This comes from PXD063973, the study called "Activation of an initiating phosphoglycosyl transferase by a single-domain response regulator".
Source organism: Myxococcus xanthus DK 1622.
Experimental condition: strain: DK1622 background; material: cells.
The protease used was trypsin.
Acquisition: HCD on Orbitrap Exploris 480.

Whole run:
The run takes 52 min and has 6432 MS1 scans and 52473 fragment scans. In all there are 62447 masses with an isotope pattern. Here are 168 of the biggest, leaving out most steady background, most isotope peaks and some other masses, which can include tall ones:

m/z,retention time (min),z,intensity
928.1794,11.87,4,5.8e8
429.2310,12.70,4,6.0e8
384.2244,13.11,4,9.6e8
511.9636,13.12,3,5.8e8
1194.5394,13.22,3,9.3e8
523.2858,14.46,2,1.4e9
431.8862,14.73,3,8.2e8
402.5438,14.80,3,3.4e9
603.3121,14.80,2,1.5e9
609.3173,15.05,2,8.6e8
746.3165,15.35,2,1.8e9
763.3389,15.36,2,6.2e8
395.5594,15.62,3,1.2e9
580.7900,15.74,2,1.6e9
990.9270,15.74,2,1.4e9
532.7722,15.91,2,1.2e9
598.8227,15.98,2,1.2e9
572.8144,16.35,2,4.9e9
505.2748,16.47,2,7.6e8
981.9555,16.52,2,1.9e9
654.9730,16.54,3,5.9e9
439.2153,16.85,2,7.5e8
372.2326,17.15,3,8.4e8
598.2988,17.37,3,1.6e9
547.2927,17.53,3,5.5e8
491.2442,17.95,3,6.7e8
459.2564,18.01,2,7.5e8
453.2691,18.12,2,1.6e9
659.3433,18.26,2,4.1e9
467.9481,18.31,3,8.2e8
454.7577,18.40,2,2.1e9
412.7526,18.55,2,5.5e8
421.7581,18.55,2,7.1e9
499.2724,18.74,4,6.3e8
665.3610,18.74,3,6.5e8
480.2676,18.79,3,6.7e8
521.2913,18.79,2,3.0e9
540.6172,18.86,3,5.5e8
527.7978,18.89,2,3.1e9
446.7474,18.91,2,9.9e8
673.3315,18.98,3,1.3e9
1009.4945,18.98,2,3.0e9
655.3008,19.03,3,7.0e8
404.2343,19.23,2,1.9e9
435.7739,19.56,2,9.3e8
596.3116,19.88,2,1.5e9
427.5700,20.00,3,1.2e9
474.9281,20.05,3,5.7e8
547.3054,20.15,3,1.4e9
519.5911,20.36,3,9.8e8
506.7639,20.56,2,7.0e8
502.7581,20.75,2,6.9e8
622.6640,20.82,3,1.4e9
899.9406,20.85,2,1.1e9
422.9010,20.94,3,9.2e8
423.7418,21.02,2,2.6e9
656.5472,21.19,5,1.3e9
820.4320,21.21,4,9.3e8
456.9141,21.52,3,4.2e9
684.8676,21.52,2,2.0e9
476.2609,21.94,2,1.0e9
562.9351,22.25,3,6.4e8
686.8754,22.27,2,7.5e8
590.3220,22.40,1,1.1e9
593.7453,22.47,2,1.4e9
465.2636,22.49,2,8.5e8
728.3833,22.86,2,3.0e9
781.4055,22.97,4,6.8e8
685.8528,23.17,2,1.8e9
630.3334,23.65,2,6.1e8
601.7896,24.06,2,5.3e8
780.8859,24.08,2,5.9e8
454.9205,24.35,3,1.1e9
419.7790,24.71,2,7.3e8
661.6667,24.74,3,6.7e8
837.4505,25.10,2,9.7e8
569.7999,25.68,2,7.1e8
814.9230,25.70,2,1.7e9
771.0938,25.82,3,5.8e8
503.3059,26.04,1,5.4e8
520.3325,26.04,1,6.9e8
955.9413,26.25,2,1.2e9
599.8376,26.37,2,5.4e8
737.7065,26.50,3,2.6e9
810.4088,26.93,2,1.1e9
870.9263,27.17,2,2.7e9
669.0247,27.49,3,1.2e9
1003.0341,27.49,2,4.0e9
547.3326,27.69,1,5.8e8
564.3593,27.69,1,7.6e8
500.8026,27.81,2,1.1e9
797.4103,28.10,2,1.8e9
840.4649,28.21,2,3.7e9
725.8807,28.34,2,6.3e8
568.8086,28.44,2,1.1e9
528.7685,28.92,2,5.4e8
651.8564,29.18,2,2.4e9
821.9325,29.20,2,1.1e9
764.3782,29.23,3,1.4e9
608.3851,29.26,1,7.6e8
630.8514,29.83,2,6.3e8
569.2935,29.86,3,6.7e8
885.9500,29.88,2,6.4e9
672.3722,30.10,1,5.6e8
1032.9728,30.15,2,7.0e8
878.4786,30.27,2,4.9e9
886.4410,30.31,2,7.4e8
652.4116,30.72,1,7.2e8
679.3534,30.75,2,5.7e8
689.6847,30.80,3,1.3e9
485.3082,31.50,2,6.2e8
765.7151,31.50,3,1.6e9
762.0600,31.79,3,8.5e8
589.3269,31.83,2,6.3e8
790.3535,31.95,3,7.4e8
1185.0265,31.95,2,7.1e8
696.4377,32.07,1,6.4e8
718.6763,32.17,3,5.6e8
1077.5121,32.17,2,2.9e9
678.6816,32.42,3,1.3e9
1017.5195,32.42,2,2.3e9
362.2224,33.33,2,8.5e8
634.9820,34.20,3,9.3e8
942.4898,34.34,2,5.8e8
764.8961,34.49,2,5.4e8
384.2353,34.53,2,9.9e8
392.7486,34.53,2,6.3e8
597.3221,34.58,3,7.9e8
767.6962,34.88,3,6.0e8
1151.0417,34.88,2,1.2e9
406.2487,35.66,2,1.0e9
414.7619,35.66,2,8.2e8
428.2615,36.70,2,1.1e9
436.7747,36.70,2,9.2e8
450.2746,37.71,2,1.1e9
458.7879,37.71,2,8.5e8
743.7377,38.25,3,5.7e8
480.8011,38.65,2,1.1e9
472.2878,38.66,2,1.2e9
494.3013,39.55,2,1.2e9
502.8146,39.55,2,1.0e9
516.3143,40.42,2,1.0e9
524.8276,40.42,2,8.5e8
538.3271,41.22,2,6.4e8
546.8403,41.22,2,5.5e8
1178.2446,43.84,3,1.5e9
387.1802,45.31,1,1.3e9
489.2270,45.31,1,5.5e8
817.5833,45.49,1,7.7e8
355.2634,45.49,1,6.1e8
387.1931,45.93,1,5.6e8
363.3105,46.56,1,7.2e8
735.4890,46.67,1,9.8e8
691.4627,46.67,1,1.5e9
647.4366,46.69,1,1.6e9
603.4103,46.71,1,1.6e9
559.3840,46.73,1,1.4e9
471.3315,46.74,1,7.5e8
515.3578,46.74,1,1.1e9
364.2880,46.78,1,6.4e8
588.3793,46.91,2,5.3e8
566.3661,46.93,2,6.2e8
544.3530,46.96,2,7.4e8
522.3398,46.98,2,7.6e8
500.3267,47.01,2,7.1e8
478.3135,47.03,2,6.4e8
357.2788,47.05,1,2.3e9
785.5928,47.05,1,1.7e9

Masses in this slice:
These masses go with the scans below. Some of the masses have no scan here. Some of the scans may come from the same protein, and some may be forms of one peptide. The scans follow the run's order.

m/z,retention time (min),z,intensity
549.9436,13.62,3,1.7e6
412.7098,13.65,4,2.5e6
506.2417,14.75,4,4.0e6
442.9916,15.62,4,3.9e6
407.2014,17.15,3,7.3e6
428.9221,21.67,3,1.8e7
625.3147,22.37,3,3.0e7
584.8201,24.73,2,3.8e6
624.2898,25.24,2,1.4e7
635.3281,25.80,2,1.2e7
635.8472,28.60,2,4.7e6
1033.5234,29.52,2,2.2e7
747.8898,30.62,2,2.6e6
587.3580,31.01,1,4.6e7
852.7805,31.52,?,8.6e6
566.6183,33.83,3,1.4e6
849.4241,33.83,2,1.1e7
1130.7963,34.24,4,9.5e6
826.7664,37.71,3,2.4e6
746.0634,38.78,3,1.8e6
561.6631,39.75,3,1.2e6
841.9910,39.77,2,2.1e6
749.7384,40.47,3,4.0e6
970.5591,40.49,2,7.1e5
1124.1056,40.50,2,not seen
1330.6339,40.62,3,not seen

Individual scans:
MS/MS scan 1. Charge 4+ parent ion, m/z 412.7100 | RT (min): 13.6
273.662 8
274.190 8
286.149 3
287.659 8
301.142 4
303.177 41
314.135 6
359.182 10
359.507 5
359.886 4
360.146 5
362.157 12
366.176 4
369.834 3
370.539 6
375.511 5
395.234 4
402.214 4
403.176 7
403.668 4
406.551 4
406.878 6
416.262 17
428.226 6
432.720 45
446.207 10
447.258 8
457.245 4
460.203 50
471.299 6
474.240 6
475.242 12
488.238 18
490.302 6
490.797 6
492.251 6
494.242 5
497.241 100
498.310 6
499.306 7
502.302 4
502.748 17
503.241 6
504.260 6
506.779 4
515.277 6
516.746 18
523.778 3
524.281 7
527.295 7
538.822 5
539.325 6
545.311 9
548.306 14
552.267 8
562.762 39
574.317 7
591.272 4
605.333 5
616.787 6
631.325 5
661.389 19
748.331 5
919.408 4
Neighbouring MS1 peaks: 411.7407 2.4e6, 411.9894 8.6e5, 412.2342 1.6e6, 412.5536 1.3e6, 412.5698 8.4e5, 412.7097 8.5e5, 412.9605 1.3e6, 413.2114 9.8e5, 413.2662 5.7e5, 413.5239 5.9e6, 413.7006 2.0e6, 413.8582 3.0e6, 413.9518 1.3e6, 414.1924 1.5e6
Annotated peaks: 286.149: y3-NH3 | 303.177: y3 | 403.176: b7++ | 416.262: y4 | 460.203: b8++ | 516.746: b9++ | 527.295: y5-H2O | 545.311: y5 | 552.267: b10++ | 616.787: b11++ | 919.408: b8
Putative IDs:
  LSHSEHNNLAELGAR (prob. 0.90)
Source protein: acyl-CoA oxidase (HNV28_10005, A0A7Y4MQP7)
Probable co-eluting peptide: HSHLVLTSAAAK [z=3] - 362.157: b3 | 447.258: y5 | 475.242: b4 | 548.306: y6 | 661.389: y7

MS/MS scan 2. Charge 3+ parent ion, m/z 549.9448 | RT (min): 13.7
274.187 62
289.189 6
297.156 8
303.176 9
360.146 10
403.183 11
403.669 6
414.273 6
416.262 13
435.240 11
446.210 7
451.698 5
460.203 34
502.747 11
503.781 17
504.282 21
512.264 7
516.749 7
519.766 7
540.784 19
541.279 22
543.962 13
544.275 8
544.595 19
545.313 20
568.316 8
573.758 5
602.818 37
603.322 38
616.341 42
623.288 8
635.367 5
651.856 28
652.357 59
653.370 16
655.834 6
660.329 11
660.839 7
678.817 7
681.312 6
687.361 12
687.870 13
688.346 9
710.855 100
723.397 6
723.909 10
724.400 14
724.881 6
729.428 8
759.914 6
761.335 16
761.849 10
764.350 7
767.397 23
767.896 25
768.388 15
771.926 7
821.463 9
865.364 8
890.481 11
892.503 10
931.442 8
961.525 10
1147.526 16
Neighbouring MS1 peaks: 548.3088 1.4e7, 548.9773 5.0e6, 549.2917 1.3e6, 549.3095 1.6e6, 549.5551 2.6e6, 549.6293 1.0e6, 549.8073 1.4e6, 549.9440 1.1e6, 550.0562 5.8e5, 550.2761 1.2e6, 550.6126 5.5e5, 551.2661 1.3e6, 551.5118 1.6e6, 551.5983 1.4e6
The same neutral mass as scan 1, in a different charge state and at about the same time. Shared peaks include scan 1's b7++, b8++, b9++, y3, y4 and y5.
Annotated peaks: 303.176: y3 | 403.183: b7++ | 416.262: y4 | 451.698: b8-NH3++ | 460.203: b8++ | 516.749: b9++ | 544.275: precursor-NH3+++ | 545.313: y5 | 616.341: y6 | 655.834: y12++ | 729.428: y7
Putative IDs:
  LSHSEHNNLAELGAR (prob. 0.99)
Source protein: acyl-CoA oxidase (HNV28_10005, A0A7Y4MQP7)

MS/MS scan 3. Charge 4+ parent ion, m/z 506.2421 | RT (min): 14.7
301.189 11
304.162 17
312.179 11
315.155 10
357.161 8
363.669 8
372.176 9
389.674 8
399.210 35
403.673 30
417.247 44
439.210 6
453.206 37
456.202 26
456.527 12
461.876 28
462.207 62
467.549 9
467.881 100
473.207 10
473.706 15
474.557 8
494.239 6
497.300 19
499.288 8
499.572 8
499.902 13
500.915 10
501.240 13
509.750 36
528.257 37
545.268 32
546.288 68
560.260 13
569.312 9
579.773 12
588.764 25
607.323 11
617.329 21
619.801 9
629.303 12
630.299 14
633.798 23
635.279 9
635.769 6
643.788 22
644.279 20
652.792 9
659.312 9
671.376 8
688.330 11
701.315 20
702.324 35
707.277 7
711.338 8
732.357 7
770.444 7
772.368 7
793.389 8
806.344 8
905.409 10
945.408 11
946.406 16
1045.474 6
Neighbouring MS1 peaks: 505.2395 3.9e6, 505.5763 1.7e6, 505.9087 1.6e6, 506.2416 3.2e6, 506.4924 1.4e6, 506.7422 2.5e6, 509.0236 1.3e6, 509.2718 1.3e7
Annotated peaks: 304.162: y2 | 372.176: int ELE | 403.673: b7++ | 417.247: y3 | 453.206: b8++ | 501.240: b9-NH3++ | 509.750: b9++ | 545.268: b10++ | 546.288: y4 | 579.773: b11-H2O++ | 617.329: y5 | 707.277: b6 | 732.357: y6 | 806.344: b7 | 905.409: b8
Putative IDs:
  GTHC[Carbamidomethyl]NHVVLASNDAELER (prob. 0.99)
Source protein: Uncharacterized protein (MXAN_0584, Q1DES1)
Probable co-eluting peptide: LPQMVSDNTESHR [z=3] - 312.179: y2 | 399.210: y3 | 528.257: y4 | 569.312: b5 | 629.303: y5 | 945.408: y8

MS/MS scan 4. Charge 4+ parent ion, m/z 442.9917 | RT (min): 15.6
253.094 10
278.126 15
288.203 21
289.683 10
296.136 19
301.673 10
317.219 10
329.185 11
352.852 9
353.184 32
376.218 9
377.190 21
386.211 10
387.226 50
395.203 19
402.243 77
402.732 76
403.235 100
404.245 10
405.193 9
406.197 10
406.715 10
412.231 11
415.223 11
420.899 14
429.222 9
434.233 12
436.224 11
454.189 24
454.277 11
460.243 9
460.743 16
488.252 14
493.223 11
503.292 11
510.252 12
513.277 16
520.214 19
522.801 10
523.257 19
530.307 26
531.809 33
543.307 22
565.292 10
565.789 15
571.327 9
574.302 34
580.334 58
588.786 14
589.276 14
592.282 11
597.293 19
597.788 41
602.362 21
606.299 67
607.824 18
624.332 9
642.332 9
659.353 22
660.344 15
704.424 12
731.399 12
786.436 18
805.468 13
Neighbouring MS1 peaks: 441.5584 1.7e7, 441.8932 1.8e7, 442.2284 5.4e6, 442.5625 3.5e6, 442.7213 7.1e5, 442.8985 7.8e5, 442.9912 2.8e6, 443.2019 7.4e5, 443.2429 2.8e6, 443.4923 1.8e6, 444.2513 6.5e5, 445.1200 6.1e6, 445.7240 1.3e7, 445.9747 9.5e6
Annotated peaks: 278.126: b3-H2O | 296.136: b3 | 317.219: y3 | 377.190: b4-H2O | 387.226: y11+++ | 395.203: b4 | 403.235: y7++ | 454.277: y4 | 503.292: y9++ | 522.801: y10-H2O++ | 523.257: b5 | 531.809: y10++ | 571.327: y11-H2O++ | 580.334: y11++ | 592.282: b6-H2O | 704.424: y6 | 805.468: y7
Putative IDs:
  GHTVQSPGSLTHLHGLK (prob. 0.99)
Source protein: Choloylglycine hydrolase family protein (MXAN_5407, Q1D1B9)

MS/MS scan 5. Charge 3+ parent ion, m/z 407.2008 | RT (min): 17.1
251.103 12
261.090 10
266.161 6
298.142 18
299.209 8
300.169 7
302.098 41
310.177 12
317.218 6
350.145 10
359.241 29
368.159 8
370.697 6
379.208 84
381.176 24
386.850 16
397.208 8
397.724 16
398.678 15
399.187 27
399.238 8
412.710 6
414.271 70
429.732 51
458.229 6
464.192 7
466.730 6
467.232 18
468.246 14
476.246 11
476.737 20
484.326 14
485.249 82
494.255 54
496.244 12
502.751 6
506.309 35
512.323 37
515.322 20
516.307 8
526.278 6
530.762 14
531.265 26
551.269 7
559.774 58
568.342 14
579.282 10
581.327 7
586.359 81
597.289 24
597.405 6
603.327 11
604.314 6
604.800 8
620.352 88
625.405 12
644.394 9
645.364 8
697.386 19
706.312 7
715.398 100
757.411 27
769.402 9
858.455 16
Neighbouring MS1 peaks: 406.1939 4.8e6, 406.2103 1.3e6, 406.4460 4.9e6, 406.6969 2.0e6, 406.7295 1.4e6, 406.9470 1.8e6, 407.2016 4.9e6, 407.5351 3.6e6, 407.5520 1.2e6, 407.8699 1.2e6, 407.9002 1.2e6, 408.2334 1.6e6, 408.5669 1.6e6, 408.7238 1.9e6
Annotated peaks: 350.145: int ETH-H2O | 359.241: y3 | 368.159: int ETH | 370.697: y6-NH3++ | 379.208: y6++ | 429.732: y7++ | 485.249: y8-H2O++ | 494.255: y8++ | 506.309: y4 | 559.774: y9++ | 603.327: y5-NH3 | 620.352: y5 | 757.411: y6 | 858.455: y7
Putative IDs:
  TMETHNFLAR (prob. 0.99)
Source protein: diguanylate cyclase (MXAN_4463, Q1D3Y9)
Probable co-eluting peptide: IREIIEASYK [z=3] - 310.177: y2 | 397.208: y3 | 399.238: b3 | 468.246: y4 | 512.323: b4 | 597.289: y5 | 625.405: b5

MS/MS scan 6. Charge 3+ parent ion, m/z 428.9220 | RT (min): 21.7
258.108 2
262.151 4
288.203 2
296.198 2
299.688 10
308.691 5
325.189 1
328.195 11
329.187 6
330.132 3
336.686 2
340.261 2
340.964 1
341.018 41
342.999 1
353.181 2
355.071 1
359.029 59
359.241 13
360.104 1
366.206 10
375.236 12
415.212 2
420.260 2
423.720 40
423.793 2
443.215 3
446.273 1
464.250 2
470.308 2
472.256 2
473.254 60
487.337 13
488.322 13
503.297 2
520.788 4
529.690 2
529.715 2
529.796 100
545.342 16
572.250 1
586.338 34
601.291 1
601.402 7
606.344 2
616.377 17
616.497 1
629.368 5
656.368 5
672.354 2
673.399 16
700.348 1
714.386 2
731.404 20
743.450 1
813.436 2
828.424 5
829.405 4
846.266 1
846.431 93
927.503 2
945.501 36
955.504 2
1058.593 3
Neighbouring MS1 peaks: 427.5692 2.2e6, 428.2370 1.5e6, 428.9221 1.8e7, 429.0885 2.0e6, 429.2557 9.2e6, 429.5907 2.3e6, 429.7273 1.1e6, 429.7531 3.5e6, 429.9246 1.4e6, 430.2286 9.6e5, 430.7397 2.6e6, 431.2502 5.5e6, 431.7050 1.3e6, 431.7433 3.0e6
Annotated peaks: 299.688: y5-H2O++ | 308.691: y5++ | 330.132: int VDD | 340.261: b3 | 359.241: y3 | 360.104: int DDE | 366.206: y6++ | 423.720: y7++ | 443.215: int LVDD | 464.250: y8-H2O++ | 470.308: y4-NH3 | 473.254: y8++ | 487.337: y4 | 520.788: y9-H2O++ | 529.796: y9++ | 586.338: y10++ | 616.377: y5 | 731.404: y6 | 828.424: y7-H2O | 829.405: y7-NH3 | 846.431: y7 | 945.501: y8 | 1058.593: y9
Putative IDs:
  ILLVDDEKIAR (prob. 0.99)
Source protein: diguanylate cyclase (MXAN_4463, Q1D3Y9)

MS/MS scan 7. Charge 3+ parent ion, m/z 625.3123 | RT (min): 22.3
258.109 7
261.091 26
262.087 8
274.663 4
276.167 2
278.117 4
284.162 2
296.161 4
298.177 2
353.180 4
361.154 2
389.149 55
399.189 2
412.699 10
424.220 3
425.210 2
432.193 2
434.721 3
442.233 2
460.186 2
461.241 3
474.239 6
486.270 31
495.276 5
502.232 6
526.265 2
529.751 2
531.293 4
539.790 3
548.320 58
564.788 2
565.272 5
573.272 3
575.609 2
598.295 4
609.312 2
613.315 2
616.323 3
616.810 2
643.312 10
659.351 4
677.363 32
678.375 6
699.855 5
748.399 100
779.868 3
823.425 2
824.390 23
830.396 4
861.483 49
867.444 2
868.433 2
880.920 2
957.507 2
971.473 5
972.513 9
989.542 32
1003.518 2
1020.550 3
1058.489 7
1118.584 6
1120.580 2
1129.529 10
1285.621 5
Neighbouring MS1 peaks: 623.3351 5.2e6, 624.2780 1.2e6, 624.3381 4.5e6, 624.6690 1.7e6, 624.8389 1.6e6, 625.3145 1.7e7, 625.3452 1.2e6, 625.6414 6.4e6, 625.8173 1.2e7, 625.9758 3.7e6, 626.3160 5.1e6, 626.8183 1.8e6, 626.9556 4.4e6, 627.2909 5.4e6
Annotated peaks: 298.177: b3-H2O | 412.699: y7++ | 461.241: y4 | 529.751: y9++ | 565.272: y10++ | 598.295: y5 | 643.312: y12++ | 699.855: y13++ | 779.868: y14++ | 824.390: y7 | 830.396: y15++ | 880.920: y16++ | 1058.489: y9 | 1129.529: y10 | 1285.621: y12
Putative IDs:
  LTTC[Carbamidomethyl]IGVASFPEHAQDK (prob. 0.90)
Source protein: diguanylate cyclase (MXAN_4463, Q1D3Y9)

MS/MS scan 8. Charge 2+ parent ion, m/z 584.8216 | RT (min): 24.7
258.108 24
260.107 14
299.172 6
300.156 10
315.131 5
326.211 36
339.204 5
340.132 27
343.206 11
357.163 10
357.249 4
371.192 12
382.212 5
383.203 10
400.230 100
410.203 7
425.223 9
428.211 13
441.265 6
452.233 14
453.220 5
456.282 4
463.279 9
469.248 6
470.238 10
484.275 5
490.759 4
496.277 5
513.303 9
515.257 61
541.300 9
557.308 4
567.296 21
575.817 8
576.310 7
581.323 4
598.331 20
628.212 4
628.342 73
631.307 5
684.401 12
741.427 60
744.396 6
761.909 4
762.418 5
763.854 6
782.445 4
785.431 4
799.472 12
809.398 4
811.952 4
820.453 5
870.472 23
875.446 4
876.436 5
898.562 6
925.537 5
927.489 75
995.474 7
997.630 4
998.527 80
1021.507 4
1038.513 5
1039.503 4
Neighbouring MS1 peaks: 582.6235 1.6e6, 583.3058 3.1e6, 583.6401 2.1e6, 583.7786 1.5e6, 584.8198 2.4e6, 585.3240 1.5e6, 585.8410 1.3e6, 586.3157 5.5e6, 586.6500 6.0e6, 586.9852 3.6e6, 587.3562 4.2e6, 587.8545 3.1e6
Annotated peaks: 258.108: int AGE | 299.172: b4 | 300.156: int GEL | 343.206: y3 | 371.192: int IAGE | 383.203: y4-NH3 | 400.230: y4 | 410.203: b5-H2O | 428.211: b5 | 490.759: y10-H2O++ | 513.303: a6 | 515.257: y5 | 541.300: b6 | 575.817: precursor-H2O++ | 576.310: precursor-NH3++ | 628.342: y6 | 741.427: y7 | 870.472: y8 | 927.489: y9 | 998.527: y10
Putative IDs:
  GIAGELLDGPAR (prob. 0.99)
Source protein: Uncharacterized protein (MXAN_0584, Q1DES1)

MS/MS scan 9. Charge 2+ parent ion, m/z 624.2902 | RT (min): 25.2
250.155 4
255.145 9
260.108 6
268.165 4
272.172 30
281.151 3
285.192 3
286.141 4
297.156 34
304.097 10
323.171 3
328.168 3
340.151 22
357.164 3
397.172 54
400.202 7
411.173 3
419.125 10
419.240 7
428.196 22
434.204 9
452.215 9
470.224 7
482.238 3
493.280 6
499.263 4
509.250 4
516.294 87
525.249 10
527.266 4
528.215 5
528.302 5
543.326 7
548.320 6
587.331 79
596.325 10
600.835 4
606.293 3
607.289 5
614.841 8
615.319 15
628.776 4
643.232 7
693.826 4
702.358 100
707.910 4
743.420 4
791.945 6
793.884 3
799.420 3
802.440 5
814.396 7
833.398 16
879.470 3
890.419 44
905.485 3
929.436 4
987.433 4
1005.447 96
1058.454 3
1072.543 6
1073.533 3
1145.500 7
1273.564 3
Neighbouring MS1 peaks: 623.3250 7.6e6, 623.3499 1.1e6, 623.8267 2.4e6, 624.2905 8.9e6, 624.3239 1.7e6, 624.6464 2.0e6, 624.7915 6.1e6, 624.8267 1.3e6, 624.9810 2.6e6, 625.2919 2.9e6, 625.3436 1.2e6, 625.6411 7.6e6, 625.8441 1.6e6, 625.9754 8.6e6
Annotated peaks: 255.145: y2-NH3 | 272.172: y2 | 286.141: int LDG | 304.097: int DGM | 340.151: b3-H2O | 397.172: b4-H2O | 419.125: int DGMD | 419.240: y3 | 499.263: y4-NH3 | 516.294: y4 | 528.215: b5-H2O | 587.331: y5 | 702.358: y6 | 833.398: y7 | 890.419: y8 | 987.433: y9-H2O | 1005.447: y9
Putative IDs:
  ELDGMDAPFPR (prob. 0.99)
Source protein: diguanylate cyclase (MXAN_4463, Q1D3Y9)

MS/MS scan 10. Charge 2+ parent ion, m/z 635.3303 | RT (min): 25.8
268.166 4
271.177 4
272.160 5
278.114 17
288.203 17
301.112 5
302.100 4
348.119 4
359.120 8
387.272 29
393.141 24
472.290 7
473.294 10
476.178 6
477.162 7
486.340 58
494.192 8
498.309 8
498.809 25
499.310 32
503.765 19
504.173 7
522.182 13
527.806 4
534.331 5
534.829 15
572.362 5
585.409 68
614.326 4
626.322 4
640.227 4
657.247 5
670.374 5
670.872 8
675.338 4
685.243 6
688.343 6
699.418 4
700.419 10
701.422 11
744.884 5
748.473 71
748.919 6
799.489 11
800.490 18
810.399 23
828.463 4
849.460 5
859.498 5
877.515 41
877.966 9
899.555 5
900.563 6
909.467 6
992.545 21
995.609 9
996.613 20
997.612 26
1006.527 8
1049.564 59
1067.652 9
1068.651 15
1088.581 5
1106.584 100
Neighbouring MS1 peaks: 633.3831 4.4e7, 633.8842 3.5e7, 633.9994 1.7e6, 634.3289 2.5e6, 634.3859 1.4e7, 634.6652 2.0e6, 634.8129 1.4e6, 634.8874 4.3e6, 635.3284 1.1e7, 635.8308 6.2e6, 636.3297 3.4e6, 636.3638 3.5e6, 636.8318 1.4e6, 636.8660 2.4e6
Annotated peaks: 271.177: y2-NH3 | 278.114: b3 | 288.203: y2 | 302.100: int GDE | 359.120: int GGDE | 387.272: y3 | 393.141: b4 | 486.340: y4 | 494.192: a5 | 504.173: b5-H2O | 522.182: b5 | 585.409: y5 | 626.322: precursor-H2O++ | 657.247: a6 | 685.243: b6 | 748.473: y6 | 859.498: y7-H2O | 877.515: y7 | 992.545: y8 | 1049.564: y9 | 1088.581: y10-H2O | 1106.584: y10
Putative IDs:
  YGGDEYVVVLR (prob. 0.99)
Source protein: diguanylate cyclase (MXAN_4463, Q1D3Y9)

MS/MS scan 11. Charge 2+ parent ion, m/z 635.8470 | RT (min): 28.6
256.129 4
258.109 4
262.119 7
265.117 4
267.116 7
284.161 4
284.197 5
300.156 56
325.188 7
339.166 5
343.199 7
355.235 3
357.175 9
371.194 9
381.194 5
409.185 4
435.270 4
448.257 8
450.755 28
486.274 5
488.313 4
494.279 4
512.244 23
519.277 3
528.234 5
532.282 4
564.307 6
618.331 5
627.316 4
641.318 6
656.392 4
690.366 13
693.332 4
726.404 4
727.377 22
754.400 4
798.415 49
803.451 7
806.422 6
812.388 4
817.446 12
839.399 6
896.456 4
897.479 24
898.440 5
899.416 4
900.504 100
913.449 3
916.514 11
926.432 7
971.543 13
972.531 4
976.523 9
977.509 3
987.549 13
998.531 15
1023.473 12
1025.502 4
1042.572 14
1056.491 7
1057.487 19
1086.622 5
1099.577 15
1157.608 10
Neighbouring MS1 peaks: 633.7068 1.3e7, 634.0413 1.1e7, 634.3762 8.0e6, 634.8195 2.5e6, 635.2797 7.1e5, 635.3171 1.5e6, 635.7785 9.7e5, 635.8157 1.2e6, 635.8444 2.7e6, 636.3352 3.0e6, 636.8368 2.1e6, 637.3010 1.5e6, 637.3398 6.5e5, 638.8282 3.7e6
Annotated peaks: 258.109: int DAA | 300.156: b3 | 343.199: a4 | 371.194: b4 | 450.755: y8++ | 486.274: y9++ | 488.313: y4 | 528.234: int PLSDD | 641.318: int PLSDDL | 690.366: y6 | 803.451: y7 | 900.504: y8 | 971.543: y9 | 1042.572: y10 | 1157.608: y11
Putative IDs:
  LDAAPLSDDLLK (prob. 0.99)
Source protein: Uncharacterized protein (MXAN_0584, Q1DES1)
Probable co-eluting peptide: TATTVAYEIFR [z=2] - 435.270: y3 | 727.377: y5 | 798.415: y6 | 897.479: y7 | 998.531: y8 | 1099.577: y9

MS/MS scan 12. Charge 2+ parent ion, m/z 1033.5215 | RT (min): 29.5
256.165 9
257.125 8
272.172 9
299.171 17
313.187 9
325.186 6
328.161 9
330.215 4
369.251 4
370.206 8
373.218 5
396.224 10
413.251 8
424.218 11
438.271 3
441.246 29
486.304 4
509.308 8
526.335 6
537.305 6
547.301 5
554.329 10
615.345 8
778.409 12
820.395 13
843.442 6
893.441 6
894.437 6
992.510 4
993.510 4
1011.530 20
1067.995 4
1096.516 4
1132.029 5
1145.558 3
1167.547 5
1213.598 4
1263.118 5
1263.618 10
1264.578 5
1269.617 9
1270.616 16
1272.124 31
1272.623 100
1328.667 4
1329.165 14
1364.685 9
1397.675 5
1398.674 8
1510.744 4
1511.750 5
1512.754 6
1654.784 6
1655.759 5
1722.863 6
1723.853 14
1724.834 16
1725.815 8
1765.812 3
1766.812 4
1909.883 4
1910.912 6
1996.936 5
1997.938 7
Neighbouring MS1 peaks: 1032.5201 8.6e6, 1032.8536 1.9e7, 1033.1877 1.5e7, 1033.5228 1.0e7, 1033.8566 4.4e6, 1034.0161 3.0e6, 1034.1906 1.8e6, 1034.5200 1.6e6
Annotated peaks: 313.187: b3 | 615.345: y5 | 843.442: y7 | 993.510: y9-H2O | 1011.530: y9 | 1654.784: y16
Putative IDs:
  LAQVGN[Deamidated]GDEGLPAPMPELTR (prob. 0.50)
  LAQVGNGDEGLPAPMPELTR as its M+1 isotope (prob. 0.10)
Source protein: acyl-CoA oxidase (HNV28_10005, A0A7Y4MQP7), if the peptide is right

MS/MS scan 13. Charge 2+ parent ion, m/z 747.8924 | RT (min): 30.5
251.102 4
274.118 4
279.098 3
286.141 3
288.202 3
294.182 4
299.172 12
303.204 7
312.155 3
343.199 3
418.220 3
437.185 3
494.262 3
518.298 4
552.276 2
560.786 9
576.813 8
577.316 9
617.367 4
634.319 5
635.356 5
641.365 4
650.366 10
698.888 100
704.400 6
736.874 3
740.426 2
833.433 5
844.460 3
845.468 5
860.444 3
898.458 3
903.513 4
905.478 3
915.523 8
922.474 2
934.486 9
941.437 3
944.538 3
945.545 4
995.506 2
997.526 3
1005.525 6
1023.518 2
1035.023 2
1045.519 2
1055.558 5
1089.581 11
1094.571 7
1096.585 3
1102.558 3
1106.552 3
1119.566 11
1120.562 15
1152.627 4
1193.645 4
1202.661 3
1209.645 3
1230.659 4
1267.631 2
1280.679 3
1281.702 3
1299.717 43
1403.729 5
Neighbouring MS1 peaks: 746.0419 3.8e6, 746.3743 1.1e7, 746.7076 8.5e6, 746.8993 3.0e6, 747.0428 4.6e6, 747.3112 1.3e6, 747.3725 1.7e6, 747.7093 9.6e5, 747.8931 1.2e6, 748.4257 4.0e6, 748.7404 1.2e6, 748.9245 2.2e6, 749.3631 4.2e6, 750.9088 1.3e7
Annotated peaks: 288.202: y2 | 617.367: y5 | 915.523: y8 | 1230.659: y11
Putative IDs:
  TYDSLGLQTLDLR (prob. 0.90)
Source protein: Choloylglycine hydrolase family protein (MXAN_5407, Q1D1B9)
Probable co-eluting peptide: VPPLGESITEAVVGK [z=2] - 294.182: b3 | 303.204: y3 | 903.513: y9 | 1089.581: y11 | 1094.571: b11 | 1193.645: b12 | 1202.661: y12 | 1299.717: y13

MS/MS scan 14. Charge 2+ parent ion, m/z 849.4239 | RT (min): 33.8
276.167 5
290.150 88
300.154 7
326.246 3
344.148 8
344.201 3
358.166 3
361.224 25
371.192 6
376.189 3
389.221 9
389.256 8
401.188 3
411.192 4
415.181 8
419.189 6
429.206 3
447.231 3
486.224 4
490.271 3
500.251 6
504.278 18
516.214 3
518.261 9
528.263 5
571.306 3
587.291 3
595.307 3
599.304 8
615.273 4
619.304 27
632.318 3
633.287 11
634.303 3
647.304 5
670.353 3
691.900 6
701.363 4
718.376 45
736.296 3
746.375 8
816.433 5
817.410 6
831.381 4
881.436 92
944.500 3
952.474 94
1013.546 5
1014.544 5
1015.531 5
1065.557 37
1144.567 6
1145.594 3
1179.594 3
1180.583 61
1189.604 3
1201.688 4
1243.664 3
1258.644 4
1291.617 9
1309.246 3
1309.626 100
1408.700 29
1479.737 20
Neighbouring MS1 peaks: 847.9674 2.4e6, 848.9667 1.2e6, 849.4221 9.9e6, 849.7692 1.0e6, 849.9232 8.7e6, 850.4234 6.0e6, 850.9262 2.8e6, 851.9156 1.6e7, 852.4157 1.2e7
Annotated peaks: 276.167: y2 | 290.150: b3 | 300.154: int AVE | 344.148: int VED | 361.224: a4 | 371.192: int AAVE | 389.221: b4 | 415.181: int AVED | 500.251: b5-H2O | 504.278: y4 | 518.261: b5 | 615.273: b6-H2O | 619.304: y5 | 633.287: b6 | 718.376: y6 | 746.375: b7 | 817.410: b8 | 881.436: y7 | 952.474: y8 | 1065.557: y9 | 1180.583: y10 | 1291.617: y11-H2O | 1309.626: y11 | 1408.700: y12 | 1479.737: y13
Putative IDs:
  FAAVEDLAYVDDLTR (prob. 0.99)
Source protein: diguanylate cyclase (MXAN_4463, Q1D3Y9)

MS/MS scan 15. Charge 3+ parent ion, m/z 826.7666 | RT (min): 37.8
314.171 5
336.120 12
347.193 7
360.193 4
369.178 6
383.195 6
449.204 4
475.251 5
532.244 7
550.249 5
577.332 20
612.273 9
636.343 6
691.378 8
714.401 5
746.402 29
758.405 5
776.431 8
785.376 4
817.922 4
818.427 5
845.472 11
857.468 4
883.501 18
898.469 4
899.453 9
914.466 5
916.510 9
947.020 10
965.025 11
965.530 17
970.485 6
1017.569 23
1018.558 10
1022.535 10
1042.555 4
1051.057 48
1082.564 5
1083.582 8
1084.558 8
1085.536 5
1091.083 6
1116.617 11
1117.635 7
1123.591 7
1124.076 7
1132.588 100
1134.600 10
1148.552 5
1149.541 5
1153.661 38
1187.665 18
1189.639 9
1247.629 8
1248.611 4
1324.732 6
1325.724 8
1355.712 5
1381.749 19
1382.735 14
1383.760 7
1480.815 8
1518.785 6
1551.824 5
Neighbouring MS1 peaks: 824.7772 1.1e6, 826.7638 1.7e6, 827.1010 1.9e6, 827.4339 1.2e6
Annotated peaks: 336.120: int YGD | 347.193: y3 | 360.193: b3-H2O | 449.204: int LYGD | 475.251: y4 | 532.244: b5-H2O | 550.249: b5 | 691.378: y14++ | 746.402: y7 | 776.431: y16++ | 818.427: y17-NH3++ | 845.472: y8 | 883.501: y18++ | 916.510: y9 | 965.025: y19++ | 965.530: y19++ M+1 | 1017.569: y10 | 1022.535: y20++ | 1042.555: y21-NH3++ | 1051.057: y21++ | 1116.617: y11 | 1123.591: y22-H2O++ | 1124.076: y22-NH3++ | 1132.588: y22++ | 1187.665: y12 | 1324.732: y13 | 1381.749: y14 | 1480.815: y15 | 1551.824: y16
Putative IDs:
  TLYGDYLTAVGHAVTAVGTLQEAK (prob. 0.99)
Source protein: diguanylate cyclase (MXAN_4463, Q1D3Y9)

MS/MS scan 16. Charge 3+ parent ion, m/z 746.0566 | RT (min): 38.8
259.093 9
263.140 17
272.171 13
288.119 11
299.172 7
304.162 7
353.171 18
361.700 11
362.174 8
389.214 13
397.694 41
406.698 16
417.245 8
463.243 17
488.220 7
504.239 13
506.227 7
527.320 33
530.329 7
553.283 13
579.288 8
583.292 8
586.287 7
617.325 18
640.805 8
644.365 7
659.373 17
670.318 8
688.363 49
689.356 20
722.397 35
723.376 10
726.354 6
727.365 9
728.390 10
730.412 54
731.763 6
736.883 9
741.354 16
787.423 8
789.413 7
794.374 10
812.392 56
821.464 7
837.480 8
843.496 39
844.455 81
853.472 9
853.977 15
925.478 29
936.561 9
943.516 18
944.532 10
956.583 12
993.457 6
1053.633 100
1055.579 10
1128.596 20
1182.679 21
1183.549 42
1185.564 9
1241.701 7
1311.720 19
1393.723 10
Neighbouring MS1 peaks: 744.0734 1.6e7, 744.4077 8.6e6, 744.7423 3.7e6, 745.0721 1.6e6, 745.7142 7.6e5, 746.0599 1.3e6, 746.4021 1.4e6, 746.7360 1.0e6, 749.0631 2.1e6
Annotated peaks: 259.093: int EE | 304.162: y2 | 362.174: b8-H2O++ | 397.694: b9-H2O++ | 406.698: b9++ | 417.245: y3 | 463.243: b10++ | 527.320: y9++ | 530.329: y4 | 640.805: b13++ | 659.373: y5 | 730.412: y6 | 741.354: b8 | 789.413: b16++ | 794.374: b9-H2O | 812.392: b9 | 843.496: y7 | 925.478: b10 | 956.583: y8 | 1053.633: y9 | 1182.679: y10 | 1183.549: b12 | 1311.720: y11
Putative IDs:
  HGTSGLSTALEEPLIAELIER (prob. 0.90)
Source protein: diguanylate cyclase (MXAN_4463, Q1D3Y9)

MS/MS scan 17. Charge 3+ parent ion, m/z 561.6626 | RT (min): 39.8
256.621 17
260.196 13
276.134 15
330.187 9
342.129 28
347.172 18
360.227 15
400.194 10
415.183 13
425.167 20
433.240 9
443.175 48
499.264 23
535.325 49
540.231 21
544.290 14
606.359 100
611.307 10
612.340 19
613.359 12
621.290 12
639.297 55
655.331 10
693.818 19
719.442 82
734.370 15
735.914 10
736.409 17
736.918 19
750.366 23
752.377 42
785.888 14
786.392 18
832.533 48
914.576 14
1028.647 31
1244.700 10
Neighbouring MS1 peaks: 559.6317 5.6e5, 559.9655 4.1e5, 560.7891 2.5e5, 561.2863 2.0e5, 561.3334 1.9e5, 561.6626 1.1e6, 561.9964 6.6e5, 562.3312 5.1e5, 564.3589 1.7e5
Annotated peaks: 260.196: y2 | 276.134: int FQ | 342.129: int PED | 347.172: int AFQ | 360.227: y6++ | 443.175: int PEDT | 535.325: y4 | 540.231: int PEDTP | 606.359: y5 | 639.297: int PEDTPV | 655.331: b6 | 719.442: y6 | 734.370: b7-H2O | 735.914: y13++ | 736.409: y13++ M+1 | 752.377: b7 | 832.533: y7 | 914.576: y8-NH3 | 1028.647: y9 | 1244.700: y11
Putative IDs:
  LVPEDTPVLLAFQLK (prob. 0.99)
Source protein: Uncharacterized protein (MXAN_0584, Q1DES1)

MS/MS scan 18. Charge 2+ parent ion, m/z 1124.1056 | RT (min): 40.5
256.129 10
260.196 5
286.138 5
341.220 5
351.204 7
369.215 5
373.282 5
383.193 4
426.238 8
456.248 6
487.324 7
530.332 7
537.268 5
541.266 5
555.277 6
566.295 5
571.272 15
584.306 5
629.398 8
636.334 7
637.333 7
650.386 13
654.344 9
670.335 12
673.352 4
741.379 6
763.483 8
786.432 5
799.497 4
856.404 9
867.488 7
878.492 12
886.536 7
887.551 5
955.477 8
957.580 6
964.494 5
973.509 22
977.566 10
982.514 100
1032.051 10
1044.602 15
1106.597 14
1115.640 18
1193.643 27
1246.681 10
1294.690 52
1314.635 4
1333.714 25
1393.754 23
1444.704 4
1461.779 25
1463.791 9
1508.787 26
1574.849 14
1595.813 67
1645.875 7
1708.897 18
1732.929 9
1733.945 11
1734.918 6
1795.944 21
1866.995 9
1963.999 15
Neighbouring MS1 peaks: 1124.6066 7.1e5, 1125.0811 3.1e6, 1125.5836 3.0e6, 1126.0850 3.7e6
Annotated peaks: 426.238: b5-H2O | 530.332: y4 | 584.306: b7-H2O | 629.398: y5 | 673.352: b8 | 786.432: b9 | 799.497: y7 | 886.536: y8 | 957.580: y9 | 1032.051: y21++ | 1044.602: y10 | 1115.640: y11 | 1246.681: y12 | 1333.714: y13 | 1461.779: y14 | 1574.849: y15 | 1645.875: y16 | 1732.929: y17 | 1733.945: y17 M+1
Putative IDs:
  LASATASALQSMASASAVVLLER (prob. 0.99)
Source protein: diguanylate cyclase (MXAN_4463, Q1D3Y9)
Probable co-eluting peptide: ADVPASLSDVTSEVDIYNLLK [z=2] - 260.196: y2 | 286.138: b3 | 373.282: y3 | 383.193: b4 | 487.324: y4 | 650.386: y5 | 654.344: b7 | 741.379: b8 | 856.404: b9 | 878.492: y7 | 955.477: b10 | 977.566: y8 | 1193.643: y10 | 1294.690: y11 | 1393.754: y12 | 1508.787: y13 | 1595.813: y14 | 1708.897: y15

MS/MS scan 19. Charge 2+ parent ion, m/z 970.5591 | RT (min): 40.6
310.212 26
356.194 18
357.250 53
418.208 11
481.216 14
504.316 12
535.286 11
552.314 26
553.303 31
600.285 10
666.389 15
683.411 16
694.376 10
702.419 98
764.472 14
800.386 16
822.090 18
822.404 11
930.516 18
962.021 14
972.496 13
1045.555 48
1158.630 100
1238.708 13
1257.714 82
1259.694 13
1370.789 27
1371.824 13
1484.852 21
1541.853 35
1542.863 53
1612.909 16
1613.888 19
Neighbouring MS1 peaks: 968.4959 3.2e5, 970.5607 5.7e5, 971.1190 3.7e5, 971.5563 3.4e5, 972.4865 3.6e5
Annotated peaks: 310.212: b3-H2O | 356.194: int IAGN | 357.250: y3 | 504.316: y4 | 552.314: b6-H2O | 553.303: b6-NH3 | 666.389: b7-NH3 | 683.411: b7 | 702.419: y6 | 764.472: b8-H2O | 930.516: y8 | 1045.555: y9 | 1158.630: y10 | 1238.708: b12 | 1257.714: y11 | 1370.789: y12 | 1484.852: y13 | 1541.853: y14 | 1542.863: y14 M+1 | 1612.909: y15
Putative IDs:
  LTIAGNLVLDEVPTFPLK (prob. 0.99)
Source protein: Uncharacterized protein (MXAN_1409, Q1DCF7)

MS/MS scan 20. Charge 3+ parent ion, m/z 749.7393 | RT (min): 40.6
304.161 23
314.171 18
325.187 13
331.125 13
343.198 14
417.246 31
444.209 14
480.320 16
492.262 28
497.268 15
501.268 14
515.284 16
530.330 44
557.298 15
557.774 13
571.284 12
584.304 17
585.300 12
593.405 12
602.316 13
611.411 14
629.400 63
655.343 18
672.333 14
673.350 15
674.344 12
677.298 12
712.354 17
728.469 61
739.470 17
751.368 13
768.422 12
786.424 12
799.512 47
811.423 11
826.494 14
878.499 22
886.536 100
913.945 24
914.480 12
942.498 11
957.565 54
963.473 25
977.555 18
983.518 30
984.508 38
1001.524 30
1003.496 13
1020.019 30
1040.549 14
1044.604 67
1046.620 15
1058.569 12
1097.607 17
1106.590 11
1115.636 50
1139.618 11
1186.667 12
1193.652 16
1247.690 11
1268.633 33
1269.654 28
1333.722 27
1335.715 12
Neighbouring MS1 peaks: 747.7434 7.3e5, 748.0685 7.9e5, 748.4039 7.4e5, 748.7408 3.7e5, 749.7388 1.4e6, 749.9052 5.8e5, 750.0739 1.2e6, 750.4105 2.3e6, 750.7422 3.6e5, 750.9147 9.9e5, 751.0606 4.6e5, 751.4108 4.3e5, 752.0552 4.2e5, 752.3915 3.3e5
Same neutral mass as scan 18, in a different charge state and at about the same time. Recurring here: that scan's y4, y5, y7, y8, y9, y10, y11 and y13.
Annotated peaks: 304.161: y2 | 325.187: b4-H2O | 343.198: b4 | 417.246: y3 | 497.268: b6-H2O | 515.284: b6 | 530.330: y4 | 584.304: b7-H2O | 602.316: b7 | 629.400: y5 | 655.343: b8-H2O | 673.350: b8 | 728.469: y6 | 768.422: b9-H2O | 786.424: b9 | 799.512: y7 | 886.536: y8 | 914.480: b10 | 957.565: y9 | 983.518: b11-H2O | 984.508: b11-NH3 | 1001.524: b11 | 1044.604: y10 | 1058.569: y22-H2O++ | 1115.636: y11 | 1333.722: y13
Putative IDs:
  LASATASALQSMASASAVVLLER (prob. 0.99)
Source protein: diguanylate cyclase (MXAN_4463, Q1D3Y9)

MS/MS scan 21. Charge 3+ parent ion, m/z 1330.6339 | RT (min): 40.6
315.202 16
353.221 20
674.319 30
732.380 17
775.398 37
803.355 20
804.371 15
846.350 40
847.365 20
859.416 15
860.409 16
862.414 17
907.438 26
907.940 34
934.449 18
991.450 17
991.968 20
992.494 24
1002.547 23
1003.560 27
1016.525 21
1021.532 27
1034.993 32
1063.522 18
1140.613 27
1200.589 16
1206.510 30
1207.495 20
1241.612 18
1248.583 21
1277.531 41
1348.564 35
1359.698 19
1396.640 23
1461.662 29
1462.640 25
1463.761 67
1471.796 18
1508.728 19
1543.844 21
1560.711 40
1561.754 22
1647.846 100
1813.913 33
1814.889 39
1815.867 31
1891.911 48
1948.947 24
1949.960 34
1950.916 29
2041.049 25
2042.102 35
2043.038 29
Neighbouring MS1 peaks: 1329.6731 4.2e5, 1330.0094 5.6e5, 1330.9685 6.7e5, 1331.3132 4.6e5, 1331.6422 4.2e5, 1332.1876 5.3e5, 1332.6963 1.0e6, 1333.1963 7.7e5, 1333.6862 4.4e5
Annotated peaks: 315.202: y3 | 353.221: int PGVV | 803.355: b8-H2O | 846.350: y8 | 907.438: y18++ | 907.940: y18++ M+1 | 934.449: b9 | 1034.993: y21++ | 1206.510: y11 | 1241.612: y25++ | 1248.583: b12 | 1277.531: y12 | 1348.564: y13 | 1461.662: y14 | 1508.728: b14 | 1560.711: y15
Putative IDs:
  SGITDAEFLQDAFIQEGVSPAPGVVIAAC[Carbamidomethyl]TVGDDEDAPK (prob. 0.90)
Source protein: Uncharacterized protein (MXAN_6794, Q1CXG2)

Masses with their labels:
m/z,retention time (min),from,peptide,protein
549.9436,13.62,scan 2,LSHSEHNNLAELGAR,acyl-CoA oxidase (A0A7Y4MQP7)
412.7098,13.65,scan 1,LSHSEHNNLAELGAR,acyl-CoA oxidase (A0A7Y4MQP7)
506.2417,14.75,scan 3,GTHC[Carbamidomethyl]NHVVLASNDAELER,Uncharacterized protein (Q1DES1)
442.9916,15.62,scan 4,GHTVQSPGSLTHLHGLK,Choloylglycine hydrolase family protein (Q1D1B9)
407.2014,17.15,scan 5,TMETHNFLAR,diguanylate cyclase (Q1D3Y9)
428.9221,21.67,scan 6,ILLVDDEKIAR,diguanylate cyclase (Q1D3Y9)
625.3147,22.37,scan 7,LTTC[Carbamidomethyl]IGVASFPEHAQDK,diguanylate cyclase (Q1D3Y9)
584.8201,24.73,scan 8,GIAGELLDGPAR,Uncharacterized protein (Q1DES1)
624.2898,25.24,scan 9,ELDGMDAPFPR,diguanylate cyclase (Q1D3Y9)
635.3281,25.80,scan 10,YGGDEYVVVLR,diguanylate cyclase (Q1D3Y9)
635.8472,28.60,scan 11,LDAAPLSDDLLK,Uncharacterized protein (Q1DES1)
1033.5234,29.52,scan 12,LAQVGN[Deamidated]GDEGLPAPMPELTR (only a guess),"acyl-CoA oxidase (A0A7Y4MQP7), if the peptide is right"
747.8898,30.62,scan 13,TYDSLGLQTLDLR,Choloylglycine hydrolase family protein (Q1D1B9)
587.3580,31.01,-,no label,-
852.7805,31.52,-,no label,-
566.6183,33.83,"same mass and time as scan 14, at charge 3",FAAVEDLAYVDDLTR,diguanylate cyclase (Q1D3Y9)
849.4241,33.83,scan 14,FAAVEDLAYVDDLTR,diguanylate cyclase (Q1D3Y9)
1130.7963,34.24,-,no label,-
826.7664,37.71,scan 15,TLYGDYLTAVGHAVTAVGTLQEAK,diguanylate cyclase (Q1D3Y9)
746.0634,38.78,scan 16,HGTSGLSTALEEPLIAELIER,diguanylate cyclase (Q1D3Y9)
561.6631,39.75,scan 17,LVPEDTPVLLAFQLK,Uncharacterized protein (Q1DES1)
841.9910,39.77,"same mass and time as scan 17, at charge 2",LVPEDTPVLLAFQLK,Uncharacterized protein (Q1DES1)
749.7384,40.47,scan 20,LASATASALQSMASASAVVLLER,diguanylate cyclase (Q1D3Y9)
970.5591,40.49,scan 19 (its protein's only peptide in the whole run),LTIAGNLVLDEVPTFPLK,Uncharacterized protein (Q1DCF7) (rests on one peptide)
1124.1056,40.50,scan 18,LASATASALQSMASASAVVLLER,diguanylate cyclase (Q1D3Y9)
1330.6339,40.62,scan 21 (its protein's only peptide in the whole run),SGITDAEFLQDAFIQEGVSPAPGVVIAAC[Carbamidomethyl]TVGDDEDAPK,Uncharacterized protein (Q1CXG2) (rests on one peptide)

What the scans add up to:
- Scans 3, 8, 11 and 17: 4 peptides of Uncharacterized protein (MXAN_0584, Q1DES1). These scans cover residues 319-357 and 428-445 of its 543 residues.
- Scans 4 and 13: 2 peptides of Choloylglycine hydrolase family protein (MXAN_5407, Q1D1B9). These scans cover residues 37-53 and 315-327 of its 356 residues.
- Scans 5, 6, 7, 9, 10, 14, 15, 16, 18 and 20: 9 peptides of diguanylate cyclase (MXAN_4463, Q1D3Y9). These scans cover residues 4-38, 151-173, 182-202, 211-221, 270-284, 355-365, 382-391 and 398-414 of its 457 residues.